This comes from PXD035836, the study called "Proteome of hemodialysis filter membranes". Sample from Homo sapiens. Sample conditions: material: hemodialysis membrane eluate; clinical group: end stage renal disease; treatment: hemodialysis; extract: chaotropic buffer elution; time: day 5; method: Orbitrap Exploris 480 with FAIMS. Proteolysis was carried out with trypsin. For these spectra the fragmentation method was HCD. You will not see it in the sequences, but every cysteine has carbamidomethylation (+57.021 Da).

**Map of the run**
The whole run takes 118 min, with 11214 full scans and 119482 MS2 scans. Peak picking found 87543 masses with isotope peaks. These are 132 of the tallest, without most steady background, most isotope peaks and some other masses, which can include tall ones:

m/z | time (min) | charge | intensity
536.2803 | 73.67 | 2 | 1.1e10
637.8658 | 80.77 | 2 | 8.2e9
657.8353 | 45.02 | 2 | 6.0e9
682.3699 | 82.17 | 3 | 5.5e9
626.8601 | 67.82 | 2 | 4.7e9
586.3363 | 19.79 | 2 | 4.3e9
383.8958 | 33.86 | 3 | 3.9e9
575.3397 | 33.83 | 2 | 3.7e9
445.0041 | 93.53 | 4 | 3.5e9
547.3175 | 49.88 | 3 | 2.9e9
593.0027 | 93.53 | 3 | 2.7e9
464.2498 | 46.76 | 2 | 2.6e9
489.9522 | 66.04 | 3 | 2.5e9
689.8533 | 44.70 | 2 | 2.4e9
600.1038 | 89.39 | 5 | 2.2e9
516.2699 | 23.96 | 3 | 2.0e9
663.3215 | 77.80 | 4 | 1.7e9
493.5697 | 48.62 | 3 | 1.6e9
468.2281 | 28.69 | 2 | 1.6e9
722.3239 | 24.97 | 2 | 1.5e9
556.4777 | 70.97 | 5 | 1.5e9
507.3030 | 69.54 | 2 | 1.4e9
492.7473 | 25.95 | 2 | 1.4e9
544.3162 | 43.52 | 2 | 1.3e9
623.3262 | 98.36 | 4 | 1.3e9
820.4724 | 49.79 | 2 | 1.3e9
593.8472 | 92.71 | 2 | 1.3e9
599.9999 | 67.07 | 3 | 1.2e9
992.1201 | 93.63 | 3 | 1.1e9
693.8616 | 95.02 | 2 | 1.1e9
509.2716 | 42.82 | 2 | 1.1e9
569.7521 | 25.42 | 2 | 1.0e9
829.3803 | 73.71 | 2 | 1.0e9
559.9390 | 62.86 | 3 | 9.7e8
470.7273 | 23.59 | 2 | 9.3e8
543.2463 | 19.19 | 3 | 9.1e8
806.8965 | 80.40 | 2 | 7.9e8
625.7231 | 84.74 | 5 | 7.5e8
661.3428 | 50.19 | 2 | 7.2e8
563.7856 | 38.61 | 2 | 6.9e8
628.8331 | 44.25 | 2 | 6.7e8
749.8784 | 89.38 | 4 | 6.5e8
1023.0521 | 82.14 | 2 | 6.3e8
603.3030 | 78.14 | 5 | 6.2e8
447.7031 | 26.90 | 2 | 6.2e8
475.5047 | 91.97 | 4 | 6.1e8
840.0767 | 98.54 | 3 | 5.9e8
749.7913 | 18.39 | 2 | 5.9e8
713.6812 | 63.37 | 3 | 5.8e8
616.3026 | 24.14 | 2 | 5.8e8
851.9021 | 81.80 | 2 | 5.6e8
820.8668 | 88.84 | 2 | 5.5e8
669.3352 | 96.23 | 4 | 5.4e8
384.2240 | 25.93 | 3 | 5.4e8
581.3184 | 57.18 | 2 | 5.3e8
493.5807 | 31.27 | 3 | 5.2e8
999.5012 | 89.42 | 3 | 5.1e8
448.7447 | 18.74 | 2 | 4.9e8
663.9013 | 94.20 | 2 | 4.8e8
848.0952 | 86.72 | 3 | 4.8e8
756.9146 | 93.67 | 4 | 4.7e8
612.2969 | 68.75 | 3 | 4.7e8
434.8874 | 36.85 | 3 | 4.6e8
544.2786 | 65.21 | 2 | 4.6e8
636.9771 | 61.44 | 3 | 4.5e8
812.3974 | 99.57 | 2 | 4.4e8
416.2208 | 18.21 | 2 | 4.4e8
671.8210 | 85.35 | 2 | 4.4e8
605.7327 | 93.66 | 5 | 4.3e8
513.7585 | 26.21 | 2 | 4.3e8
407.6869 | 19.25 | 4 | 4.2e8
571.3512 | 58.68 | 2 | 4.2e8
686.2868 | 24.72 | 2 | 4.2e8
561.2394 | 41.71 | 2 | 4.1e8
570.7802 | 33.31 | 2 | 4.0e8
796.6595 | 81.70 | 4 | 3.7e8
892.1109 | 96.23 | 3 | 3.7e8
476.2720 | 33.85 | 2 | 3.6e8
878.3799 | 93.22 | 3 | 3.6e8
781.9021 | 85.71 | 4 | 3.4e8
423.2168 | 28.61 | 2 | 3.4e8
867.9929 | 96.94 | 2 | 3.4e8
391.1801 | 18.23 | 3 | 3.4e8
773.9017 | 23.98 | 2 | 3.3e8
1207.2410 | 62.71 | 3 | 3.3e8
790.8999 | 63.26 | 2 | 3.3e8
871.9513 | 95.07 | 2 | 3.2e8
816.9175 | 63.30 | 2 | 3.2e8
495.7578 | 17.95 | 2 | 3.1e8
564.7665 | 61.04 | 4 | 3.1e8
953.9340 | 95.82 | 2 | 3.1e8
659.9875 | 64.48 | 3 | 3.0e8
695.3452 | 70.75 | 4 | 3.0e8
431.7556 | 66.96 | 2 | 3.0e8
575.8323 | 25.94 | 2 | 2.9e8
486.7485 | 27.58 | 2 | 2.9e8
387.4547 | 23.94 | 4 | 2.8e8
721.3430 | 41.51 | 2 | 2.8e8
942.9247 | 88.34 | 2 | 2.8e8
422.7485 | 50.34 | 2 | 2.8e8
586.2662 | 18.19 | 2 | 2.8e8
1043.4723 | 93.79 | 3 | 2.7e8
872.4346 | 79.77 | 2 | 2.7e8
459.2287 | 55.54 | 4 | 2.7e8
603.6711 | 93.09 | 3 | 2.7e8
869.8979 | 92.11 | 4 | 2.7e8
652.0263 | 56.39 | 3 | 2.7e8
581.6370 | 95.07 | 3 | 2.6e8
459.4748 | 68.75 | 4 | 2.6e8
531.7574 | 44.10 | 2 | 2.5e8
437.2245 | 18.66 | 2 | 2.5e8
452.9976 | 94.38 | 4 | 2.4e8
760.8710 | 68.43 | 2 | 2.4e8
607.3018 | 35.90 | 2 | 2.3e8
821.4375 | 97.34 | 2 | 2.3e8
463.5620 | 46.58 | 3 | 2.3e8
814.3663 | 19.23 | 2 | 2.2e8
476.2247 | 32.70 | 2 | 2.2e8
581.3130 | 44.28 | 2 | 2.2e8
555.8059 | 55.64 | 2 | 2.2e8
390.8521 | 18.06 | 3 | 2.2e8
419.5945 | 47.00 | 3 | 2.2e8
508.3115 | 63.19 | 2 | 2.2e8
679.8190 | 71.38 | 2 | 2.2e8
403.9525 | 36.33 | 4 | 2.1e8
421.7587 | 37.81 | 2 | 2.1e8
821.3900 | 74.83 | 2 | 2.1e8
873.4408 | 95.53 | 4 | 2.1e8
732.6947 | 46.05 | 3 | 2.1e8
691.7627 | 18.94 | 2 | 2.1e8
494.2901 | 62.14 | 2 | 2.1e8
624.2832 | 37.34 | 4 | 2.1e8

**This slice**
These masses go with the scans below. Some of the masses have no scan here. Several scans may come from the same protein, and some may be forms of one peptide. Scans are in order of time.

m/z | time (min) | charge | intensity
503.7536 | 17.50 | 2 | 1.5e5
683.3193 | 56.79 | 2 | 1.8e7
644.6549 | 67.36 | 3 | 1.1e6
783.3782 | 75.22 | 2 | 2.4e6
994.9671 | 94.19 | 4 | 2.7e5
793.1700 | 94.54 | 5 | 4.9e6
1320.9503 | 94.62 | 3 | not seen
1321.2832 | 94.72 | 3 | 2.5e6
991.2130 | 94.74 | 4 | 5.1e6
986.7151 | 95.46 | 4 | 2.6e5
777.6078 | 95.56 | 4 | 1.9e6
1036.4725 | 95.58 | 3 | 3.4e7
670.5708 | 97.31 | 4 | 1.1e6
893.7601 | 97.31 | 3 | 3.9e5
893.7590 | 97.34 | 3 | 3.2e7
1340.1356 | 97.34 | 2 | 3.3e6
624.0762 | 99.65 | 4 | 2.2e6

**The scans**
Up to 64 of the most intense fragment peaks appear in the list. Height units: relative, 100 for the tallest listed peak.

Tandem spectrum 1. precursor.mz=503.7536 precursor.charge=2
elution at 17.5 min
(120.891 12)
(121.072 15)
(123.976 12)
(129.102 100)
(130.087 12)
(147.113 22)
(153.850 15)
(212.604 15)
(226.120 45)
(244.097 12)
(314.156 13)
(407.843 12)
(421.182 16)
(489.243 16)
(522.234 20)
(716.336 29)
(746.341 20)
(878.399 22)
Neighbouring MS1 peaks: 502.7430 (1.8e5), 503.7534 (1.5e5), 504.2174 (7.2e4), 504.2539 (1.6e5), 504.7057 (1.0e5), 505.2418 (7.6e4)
Fragment matches: 129.102 is y_1-H2O, 226.120 is b_2-H2O, 878.399 is y_7, 147.113 is y_1, 746.341 is b_6, 522.234 is y_4, 421.182 is y_3, 130.087 is y_1-NH3
Top hit: KDQLTCNK [99%]

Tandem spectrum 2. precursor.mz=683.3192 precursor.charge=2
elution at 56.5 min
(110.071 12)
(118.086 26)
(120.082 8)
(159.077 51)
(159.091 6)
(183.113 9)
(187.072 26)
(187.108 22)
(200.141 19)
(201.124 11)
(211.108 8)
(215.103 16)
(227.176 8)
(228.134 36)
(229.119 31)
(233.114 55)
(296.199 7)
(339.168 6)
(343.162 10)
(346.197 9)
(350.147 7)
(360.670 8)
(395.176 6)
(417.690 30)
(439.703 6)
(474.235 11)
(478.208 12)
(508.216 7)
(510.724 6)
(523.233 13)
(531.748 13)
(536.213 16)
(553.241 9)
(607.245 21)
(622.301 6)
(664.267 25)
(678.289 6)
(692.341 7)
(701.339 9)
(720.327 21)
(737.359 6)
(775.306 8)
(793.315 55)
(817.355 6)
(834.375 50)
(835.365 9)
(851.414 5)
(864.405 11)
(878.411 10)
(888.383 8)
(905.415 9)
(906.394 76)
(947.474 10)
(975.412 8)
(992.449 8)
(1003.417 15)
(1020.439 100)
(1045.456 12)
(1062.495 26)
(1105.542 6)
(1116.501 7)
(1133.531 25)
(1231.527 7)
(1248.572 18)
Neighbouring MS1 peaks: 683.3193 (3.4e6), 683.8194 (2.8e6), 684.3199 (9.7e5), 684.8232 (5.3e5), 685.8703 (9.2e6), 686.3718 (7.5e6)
Fragment matches: 1020.439 is b_9, 906.394 is b_8, 233.114 is y_2, 793.315 is b_7, 159.077 is a_2, 228.134 is internal LN, 229.119 is internal LD, 187.072 is b_2, 118.086 is y_1, 664.267 is b_6, 1133.531 is b_10, 607.245 is internal PDHQE, 200.141 is internal LN-CO, 1248.572 is b_11, 536.213 is b_5, 215.103 is y_2-H2O, 1003.417 is b_9-NH3, 478.208 is internal PDHQ, 110.071 is H immonium, 201.124 is internal LD-CO, 343.162 is internal NLD, 346.197 is y_3, 775.306 is b_7-H2O, 888.383 is b_8-H2O, 992.449 is a_9, 350.147 is internal PDH, 1231.527 is b_11-NH3, 1116.501 is b_10-NH3, 508.216 is a_5, 510.724 is b_9++
Top hit: DAPDHQELNLDV [99%]

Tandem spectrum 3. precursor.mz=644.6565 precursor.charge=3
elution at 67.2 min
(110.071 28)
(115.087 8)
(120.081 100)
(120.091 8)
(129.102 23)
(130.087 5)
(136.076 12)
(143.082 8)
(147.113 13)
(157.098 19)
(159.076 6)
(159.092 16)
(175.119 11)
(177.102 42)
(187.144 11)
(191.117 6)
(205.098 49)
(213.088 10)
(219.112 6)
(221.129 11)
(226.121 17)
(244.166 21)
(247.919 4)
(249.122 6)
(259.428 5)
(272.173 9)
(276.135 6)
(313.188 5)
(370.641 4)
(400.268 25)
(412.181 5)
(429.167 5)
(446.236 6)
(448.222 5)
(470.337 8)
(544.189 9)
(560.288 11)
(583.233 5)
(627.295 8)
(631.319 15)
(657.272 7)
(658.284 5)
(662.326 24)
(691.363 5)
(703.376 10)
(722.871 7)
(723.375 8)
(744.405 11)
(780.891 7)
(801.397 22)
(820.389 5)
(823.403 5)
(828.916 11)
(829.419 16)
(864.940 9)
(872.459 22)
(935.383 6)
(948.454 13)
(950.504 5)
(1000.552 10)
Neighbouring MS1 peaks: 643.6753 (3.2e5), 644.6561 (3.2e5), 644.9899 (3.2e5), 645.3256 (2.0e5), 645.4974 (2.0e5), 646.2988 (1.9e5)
Fragment matches: 120.081 is F immonium, 205.098 is b_2, 177.102 is a_2, 872.459 is y_8, 829.419 is y_15++ iso1, 631.319 is y_6, 744.405 is y_7, 175.119 is y_1, 828.916 is y_15++, 1000.552 is y_9, 544.189 is internal PDTDD, 723.375 is y_13++ iso1, 722.871 is y_13++, 657.272 is internal PDTDDL, 276.135 is b_3, 446.236 is y_4, 313.188 is internal QLA
Top hit: GFAPDTDDLKQLANGVDR [99%]

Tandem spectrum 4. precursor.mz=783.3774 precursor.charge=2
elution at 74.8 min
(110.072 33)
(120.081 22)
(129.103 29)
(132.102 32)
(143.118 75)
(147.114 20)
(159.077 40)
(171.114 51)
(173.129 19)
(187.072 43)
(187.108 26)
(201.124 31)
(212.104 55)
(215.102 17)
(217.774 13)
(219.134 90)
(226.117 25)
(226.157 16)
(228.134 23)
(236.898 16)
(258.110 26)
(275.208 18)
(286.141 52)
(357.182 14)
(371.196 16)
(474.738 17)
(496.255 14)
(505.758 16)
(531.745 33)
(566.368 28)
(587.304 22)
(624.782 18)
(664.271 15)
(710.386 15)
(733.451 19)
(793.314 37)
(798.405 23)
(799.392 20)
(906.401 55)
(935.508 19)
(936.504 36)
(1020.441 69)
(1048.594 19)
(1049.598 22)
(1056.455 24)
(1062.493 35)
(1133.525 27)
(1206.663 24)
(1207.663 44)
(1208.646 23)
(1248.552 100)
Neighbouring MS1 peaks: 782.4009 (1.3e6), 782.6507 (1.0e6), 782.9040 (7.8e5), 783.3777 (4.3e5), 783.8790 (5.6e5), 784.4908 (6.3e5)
Relative to scan 2, the neutral mass is about 200.12 Da heavier. Recurring here: scan 2's b_2, b_6, b_7, b_8, b_9, b_10 and b_11.
Fragment matches: 1248.552 is b_11, 219.134 is y_2, 1020.441 is b_9, 906.401 is b_8, 187.072 is b_2, 159.077 is a_2, 793.314 is b_7, 110.072 is H immonium, 132.102 is y_1, 201.124 is y_2-H2O, 1133.525 is b_10, 624.782 is b_11++, 371.196 is internal QEL, 664.271 is b_6
Top hit: DAPDHQELNLDVSL [99%]

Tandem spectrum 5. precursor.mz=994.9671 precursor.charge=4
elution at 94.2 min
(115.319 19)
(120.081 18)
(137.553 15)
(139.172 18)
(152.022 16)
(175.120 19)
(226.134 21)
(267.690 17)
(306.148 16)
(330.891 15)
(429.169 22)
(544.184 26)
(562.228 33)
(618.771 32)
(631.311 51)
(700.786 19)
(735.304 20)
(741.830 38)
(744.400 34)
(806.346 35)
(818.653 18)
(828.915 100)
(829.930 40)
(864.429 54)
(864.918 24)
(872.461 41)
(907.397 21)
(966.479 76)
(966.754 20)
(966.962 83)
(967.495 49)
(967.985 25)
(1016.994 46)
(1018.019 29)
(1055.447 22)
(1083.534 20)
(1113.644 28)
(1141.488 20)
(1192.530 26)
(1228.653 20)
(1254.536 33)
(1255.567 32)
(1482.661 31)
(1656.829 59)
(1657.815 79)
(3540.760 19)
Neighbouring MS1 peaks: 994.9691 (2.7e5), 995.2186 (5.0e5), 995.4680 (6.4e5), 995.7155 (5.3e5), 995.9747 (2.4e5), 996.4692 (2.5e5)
Compared with scan 3, this peptide measures about 2044.89 Da heavier. Shared peaks include that scan's y_1, y_6, y_7, y_8 and y_15++.
Fragment matches: 828.915 is y_15++, 966.479 is y_18++, 1656.829 is y_15, 864.429 is y_16++, 631.311 is y_6, 1016.994 is y_19++, 872.461 is y_8, 741.830 is b_13++, 806.346 is b_7, 744.400 is y_7, 562.228 is b_10-H2O++, 1254.536 is b_11, 618.771 is b_11-H2O++, 1482.661 is b_13, 1113.644 is y_10, 907.397 is b_8, 1228.653 is y_11, 735.304 is b_6, 175.120 is y_1, 120.081 is F immonium, 306.148 is internal TGF
Top hit: YRGDQDATM[Oxidation]SILDISMMTGFAPDTDDLKQLANGVDR [90%]

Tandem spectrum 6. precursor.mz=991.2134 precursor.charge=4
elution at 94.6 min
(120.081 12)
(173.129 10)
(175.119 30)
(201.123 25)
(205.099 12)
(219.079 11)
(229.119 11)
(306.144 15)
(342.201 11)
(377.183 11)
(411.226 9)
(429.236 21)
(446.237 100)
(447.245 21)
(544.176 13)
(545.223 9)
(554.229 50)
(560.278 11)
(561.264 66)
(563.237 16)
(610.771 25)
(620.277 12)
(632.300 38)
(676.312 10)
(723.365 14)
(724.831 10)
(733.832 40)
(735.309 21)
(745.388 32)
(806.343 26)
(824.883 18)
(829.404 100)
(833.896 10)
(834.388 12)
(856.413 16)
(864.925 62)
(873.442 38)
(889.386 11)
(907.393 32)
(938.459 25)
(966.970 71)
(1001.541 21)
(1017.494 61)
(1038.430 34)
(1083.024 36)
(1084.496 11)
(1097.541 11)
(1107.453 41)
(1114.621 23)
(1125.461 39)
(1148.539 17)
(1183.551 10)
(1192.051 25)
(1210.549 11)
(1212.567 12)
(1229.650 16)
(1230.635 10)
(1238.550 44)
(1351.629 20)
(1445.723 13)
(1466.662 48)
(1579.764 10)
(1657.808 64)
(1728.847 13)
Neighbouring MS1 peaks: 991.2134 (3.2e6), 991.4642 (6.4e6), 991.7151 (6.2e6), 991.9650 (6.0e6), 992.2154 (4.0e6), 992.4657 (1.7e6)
Compared with scan 5, this peptide measures about 15.01 Da lighter. Shared peaks include that scan's b_6, b_7, b_8 and y_1.
Fragment matches: 446.237 is y_4, 829.404 is y_15++, 966.970 is y_18++, 561.264 is y_5, 1657.808 is y_15, 864.925 is y_16++, 1017.494 is y_19++, 554.229 is b_10-H2O++, 1466.662 is b_13, 1238.550 is b_11, 1107.453 is b_10-H2O, 733.832 is b_13++, 1125.461 is b_10, 873.442 is y_8, 632.300 is y_6, 1083.024 is y_20++, 1038.430 is b_9, 907.393 is b_8, 745.388 is y_7, 175.119 is y_1, 806.343 is b_7, 610.771 is b_11-H2O++, 1192.051 is y_22++, 938.459 is y_17++, 201.123 is internal SI, 1114.621 is y_10, 429.236 is internal SILD, 735.309 is b_6, 1001.541 is y_9, 1351.629 is b_12, 824.883 is b_15-H2O++, 1148.539 is y_21++, 563.237 is b_10++, 856.413 is y_8-NH3, 1229.650 is y_11, 306.144 is internal TGF, 723.365 is y_13++, 1445.723 is y_13, 1728.847 is y_16, 205.099 is internal GF, 120.081 is F immonium, 620.277 is b_5, 229.119 is internal LD, 342.201 is internal ILD, 219.079 is internal MS, 889.386 is b_8-H2O, 377.183 is internal TGFA, 1210.549 is a_11, 724.831 is b_13-H2O++, 173.129 is internal SI-CO, 833.896 is b_15++
Top hit: YRGDQDATMSILDISMMTGFAPDTDDLKQLAN[Deamidated]GVDR [99%]

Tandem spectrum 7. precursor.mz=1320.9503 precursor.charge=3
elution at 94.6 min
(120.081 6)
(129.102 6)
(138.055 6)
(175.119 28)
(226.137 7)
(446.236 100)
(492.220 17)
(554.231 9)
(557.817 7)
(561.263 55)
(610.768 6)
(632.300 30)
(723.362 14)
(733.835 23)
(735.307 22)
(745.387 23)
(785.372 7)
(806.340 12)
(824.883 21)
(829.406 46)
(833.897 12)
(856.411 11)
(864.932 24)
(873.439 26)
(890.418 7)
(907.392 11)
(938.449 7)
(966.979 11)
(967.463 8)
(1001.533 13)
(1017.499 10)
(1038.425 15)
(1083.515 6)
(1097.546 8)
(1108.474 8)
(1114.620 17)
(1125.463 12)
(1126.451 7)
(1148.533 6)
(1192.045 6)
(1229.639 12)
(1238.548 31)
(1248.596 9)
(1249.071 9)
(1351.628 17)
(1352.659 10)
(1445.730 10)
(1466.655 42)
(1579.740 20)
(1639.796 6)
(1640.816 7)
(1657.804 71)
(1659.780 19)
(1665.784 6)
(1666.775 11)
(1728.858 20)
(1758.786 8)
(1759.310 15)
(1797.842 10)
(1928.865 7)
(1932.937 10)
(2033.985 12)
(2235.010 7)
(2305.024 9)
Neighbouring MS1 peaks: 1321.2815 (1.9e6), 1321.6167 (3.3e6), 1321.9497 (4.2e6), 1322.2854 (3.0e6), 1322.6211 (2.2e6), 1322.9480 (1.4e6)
Compared with scan 6, this peptide measures about 1.00 Da lighter. Shared peaks include scan 6's b_10, b_11, b_12, b_13, b_13++, b_15++, y_1 and y_4.
Fragment matches: 446.236 is y_4, 1466.655 is b_13, 1238.548 is b_11, 175.119 is y_1, 733.835 is b_13++, 735.307 is b_6, 824.883 is b_15-H2O++, 1579.740 is b_14, 492.220 is b_4, 1351.628 is b_12, 1038.425 is b_9, 806.340 is b_7, 1125.463 is b_10, 833.897 is b_15++, 1666.775 is b_15, 907.392 is b_8, 1797.842 is b_16, 554.231 is b_10-H2O++, 2305.024 is b_21, 890.418 is b_16-H2O++, 1928.865 is b_17, 120.081 is F immonium, 610.768 is b_11-H2O++, 1665.784 is b_30++, 1639.796 is y_15-NH3
Top hit: YRGDQDATMSILDISMMTGFAPDTDDLKQLANGVDR [90%]

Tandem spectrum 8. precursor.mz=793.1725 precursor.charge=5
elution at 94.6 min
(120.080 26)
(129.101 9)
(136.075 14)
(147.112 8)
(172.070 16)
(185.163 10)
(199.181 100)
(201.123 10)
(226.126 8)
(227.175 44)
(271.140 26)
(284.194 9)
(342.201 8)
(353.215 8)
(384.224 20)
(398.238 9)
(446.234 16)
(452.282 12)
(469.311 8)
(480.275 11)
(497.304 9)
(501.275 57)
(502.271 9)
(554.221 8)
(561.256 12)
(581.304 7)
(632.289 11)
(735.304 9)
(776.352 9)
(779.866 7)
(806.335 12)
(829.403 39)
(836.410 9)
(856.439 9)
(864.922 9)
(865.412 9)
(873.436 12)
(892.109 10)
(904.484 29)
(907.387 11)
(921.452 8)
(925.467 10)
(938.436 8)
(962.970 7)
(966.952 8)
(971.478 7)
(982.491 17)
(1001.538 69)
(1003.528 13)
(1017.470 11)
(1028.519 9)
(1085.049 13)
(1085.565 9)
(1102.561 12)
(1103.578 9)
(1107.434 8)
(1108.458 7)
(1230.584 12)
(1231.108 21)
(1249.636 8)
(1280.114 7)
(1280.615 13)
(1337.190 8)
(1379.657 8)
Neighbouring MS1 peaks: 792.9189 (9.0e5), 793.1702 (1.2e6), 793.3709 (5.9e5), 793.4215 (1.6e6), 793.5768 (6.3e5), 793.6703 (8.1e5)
The same neutral mass as scan 6, at another charge and at about the same time. Shared peaks include scan 6's y_4, y_5, y_6, y_8, y_9, y_15++, y_16++ and y_18++.
Fragment matches: 1001.538 is y_9, 501.275 is y_9++, 829.403 is y_15++, 120.080 is F immonium, 446.234 is y_4, 136.075 is Y immonium, 806.335 is b_7, 873.436 is y_8, 561.256 is y_5, 907.387 is b_8, 632.289 is y_6, 864.922 is y_16++, 735.304 is b_6, 554.221 is b_10-H2O++, 1107.434 is b_10-H2O, 966.952 is y_18++, 342.201 is internal ILD, 1108.458 is b_10-NH3
Top hit: YRGDQDATMSILDISMMTGFAPDTDDLKQLAN[Deamidated]GVDR [90%]

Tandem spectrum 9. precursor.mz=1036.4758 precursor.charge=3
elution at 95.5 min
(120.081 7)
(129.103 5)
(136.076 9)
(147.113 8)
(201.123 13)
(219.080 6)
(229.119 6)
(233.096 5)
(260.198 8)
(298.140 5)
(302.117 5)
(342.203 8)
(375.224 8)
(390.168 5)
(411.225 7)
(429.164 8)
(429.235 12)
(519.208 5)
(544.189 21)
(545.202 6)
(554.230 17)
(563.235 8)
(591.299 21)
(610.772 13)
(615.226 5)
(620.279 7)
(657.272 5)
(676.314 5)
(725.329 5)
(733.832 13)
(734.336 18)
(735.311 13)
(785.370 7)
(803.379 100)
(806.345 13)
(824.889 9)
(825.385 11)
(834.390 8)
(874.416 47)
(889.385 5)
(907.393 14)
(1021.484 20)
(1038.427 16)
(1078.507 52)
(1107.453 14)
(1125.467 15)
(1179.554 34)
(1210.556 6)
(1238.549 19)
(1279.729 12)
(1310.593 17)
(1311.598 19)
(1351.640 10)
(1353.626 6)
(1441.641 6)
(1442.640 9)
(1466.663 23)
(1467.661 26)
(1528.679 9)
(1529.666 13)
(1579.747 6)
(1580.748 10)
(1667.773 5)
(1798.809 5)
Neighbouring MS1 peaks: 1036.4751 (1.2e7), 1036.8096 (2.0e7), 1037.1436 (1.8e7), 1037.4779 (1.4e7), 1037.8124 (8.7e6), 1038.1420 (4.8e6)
Against scan 7, the neutral mass is about 853.42 Da lighter. The peaks in common include scan 7's b_8, b_9, b_10, b_11, b_12, b_13, b_13++ and b_14.
Fragment matches: 803.379 is y_7, 1078.507 is y_10, 874.416 is y_8, 1179.554 is y_11, 1467.661 is b_13 iso1, 1466.663 is b_13, 591.299 is y_5, 544.189 is internal PDTDD, 1021.484 is y_9, 1238.549 is b_11, 1311.598 is y_12 iso1, 734.336 is b_13++ iso1, 1310.593 is y_12, 554.230 is b_10-H2O++, 1038.427 is b_9, 1125.467 is b_10, 907.393 is b_8, 1107.453 is b_10-H2O, 733.832 is b_13++, 806.345 is b_7, 201.123 is internal SI, 735.311 is b_6, 610.772 is b_11-H2O++, 429.235 is internal SILD, 825.385 is b_15-NH3++, 1580.748 is b_14 iso1, 1351.640 is b_12, 824.889 is b_15-H2O++, 1442.640 is y_13 iso1, 1528.679 is y_14, 136.076 is Y immonium, 260.198 is y_2, 429.164 is internal PDTD, 342.203 is internal ILD, 147.113 is y_1, 563.235 is b_10++, 375.224 is y_3, 785.370 is y_7-H2O, 120.081 is F immonium, 620.279 is b_5, 1441.641 is y_13, 1579.747 is b_14, 219.080 is internal MS, 1210.556 is a_11, 229.119 is internal LD, 233.096 is internal TM, 129.103 is y_1-H2O, 889.385 is b_8-H2O, 676.314 is b_12++, 657.272 is internal PDTDDL
Top hit: YRGDQDATMSILDISMMTGFAPDTDDLK [99%]

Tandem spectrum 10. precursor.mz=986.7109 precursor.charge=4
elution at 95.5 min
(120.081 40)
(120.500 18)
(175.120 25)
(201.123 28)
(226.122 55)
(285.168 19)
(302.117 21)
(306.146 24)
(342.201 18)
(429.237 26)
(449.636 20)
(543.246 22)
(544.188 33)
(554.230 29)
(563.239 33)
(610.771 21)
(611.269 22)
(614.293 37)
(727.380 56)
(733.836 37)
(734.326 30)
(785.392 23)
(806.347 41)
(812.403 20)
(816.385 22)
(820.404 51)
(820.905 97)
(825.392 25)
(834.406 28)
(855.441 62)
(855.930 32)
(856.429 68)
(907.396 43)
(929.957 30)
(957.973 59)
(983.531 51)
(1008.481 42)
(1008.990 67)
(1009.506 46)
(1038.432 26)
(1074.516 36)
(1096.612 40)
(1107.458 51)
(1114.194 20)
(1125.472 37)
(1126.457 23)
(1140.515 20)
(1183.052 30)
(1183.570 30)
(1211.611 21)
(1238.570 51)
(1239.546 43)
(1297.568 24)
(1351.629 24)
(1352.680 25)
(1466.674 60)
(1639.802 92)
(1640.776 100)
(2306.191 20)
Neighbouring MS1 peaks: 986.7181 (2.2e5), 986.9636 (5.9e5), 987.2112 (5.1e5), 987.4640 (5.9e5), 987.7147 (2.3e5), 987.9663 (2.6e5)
Against scan 7, the neutral mass is about 17.01 Da lighter. The peaks in common include that scan's b_8, b_9, b_10, b_11, b_12, b_13, b_13++ and y_1.
Fragment matches: 820.905 is y_15++ iso1, 1639.802 is y_15, 1008.990 is y_19++ iso1, 855.441 is y_8, 1466.674 is b_13, 957.973 is y_18++, 727.380 is y_7, 1107.458 is b_10-H2O, 1238.570 is b_11, 820.404 is y_15++, 983.531 is y_9, 907.396 is b_8, 1008.481 is y_19++, 806.347 is b_7, 1096.612 is y_10, 120.081 is F immonium, 1125.472 is b_10, 733.836 is b_13++, 614.293 is y_6, 544.188 is internal PDTDD, 563.239 is b_10++, 855.930 is y_16++, 1183.052 is y_22++, 554.230 is b_10-H2O++, 201.123 is internal SI, 429.237 is internal SILD, 1038.432 is b_9, 175.120 is y_1, 825.392 is b_15-NH3++, 306.146 is internal TGF, 1351.629 is b_12, 543.246 is y_5, 611.269 is b_11-NH3++, 610.771 is b_11-H2O++
Top hit: YRGDQDATMSILDISMMTGFAPDTDDLKQLAN[Ammonia-loss]GVDR [70%]

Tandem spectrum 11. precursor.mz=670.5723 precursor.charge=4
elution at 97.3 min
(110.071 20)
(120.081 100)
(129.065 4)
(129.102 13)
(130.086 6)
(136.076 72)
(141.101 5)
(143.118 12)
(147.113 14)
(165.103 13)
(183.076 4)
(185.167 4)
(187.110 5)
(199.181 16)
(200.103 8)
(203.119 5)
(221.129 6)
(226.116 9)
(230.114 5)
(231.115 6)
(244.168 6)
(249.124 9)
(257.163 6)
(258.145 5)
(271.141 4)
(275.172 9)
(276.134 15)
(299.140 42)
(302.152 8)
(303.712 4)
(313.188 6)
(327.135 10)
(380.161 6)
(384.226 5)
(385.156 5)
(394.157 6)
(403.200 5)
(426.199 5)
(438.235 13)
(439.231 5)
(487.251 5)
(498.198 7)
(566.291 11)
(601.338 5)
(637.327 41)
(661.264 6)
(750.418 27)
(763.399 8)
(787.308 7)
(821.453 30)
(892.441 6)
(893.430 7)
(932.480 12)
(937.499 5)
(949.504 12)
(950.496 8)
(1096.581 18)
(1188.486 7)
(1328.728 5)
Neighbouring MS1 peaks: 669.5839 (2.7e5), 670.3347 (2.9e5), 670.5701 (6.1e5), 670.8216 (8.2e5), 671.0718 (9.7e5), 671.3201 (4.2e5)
Fragment matches: 120.081 is F immonium, 136.076 is Y immonium, 299.140 is a_2, 637.327 is y_5, 821.453 is y_7, 750.418 is y_6, 1096.581 is y_9, 276.134 is internal FQ, 147.113 is y_1, 438.235 is y_3, 129.102 is y_1-H2O, 932.480 is y_8-NH3, 949.504 is y_8, 566.291 is y_4, 327.135 is b_2, 249.124 is internal TF, 275.172 is y_2, 200.103 is internal QA, 498.198 is b_5, 787.308 is b_8-H2O, 130.086 is y_1-NH3, 313.188 is internal QAL, 221.129 is internal TF-CO, 231.115 is internal MV, 661.264 is b_6, 257.163 is y_2-H2O, 258.145 is y_2-NH3, 230.114 is internal TQ, 384.226 is internal QALA
Top hit: YYGGGYGSTQATFMVFQALAQYQK [99%]

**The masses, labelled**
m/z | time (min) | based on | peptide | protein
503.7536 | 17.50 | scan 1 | KDQLTCNK | C3
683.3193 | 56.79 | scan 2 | DAPDHQELNLDV | C3
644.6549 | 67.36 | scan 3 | GFAPDTDDLKQLANGVDR | C3
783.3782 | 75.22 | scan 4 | DAPDHQELNLDVSL | C3
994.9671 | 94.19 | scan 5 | YRGDQDATM[Oxidation]SILDISMMTGFAPDTDDLKQLANGVDR | C3
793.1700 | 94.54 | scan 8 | YRGDQDATMSILDISMMTGFAPDTDDLKQLAN[Deamidated]GVDR | C3
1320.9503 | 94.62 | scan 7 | YRGDQDATMSILDISMMTGFAPDTDDLKQLANGVDR | C3
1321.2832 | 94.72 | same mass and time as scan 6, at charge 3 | YRGDQDATMSILDISMMTGFAPDTDDLKQLAN[Deamidated]GVDR | C3
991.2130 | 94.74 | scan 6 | YRGDQDATMSILDISMMTGFAPDTDDLKQLAN[Deamidated]GVDR | C3
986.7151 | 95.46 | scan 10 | YRGDQDATMSILDISMMTGFAPDTDDLKQLAN[Ammonia-loss]GVDR (uncertain) | C3, if the peptide is right
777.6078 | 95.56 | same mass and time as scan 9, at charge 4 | YRGDQDATMSILDISMMTGFAPDTDDLK | C3
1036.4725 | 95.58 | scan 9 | YRGDQDATMSILDISMMTGFAPDTDDLK | C3
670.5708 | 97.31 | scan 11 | YYGGGYGSTQATFMVFQALAQYQK | C3
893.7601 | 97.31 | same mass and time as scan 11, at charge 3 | YYGGGYGSTQATFMVFQALAQYQK | C3
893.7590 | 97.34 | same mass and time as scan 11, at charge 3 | YYGGGYGSTQATFMVFQALAQYQK | C3
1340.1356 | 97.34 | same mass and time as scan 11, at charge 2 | YYGGGYGSTQATFMVFQALAQYQK | C3
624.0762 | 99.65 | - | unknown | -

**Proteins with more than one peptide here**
- Scans 1, 2, 3, 4, 5, 6, 7, 8, 9 and 11: 7 peptides of Complement C3 (C3, P01024). These scans cover residues 1261-1298, 1353-1360 and 1392-1427 of its 1663 residues. Scan 10 may belong here too.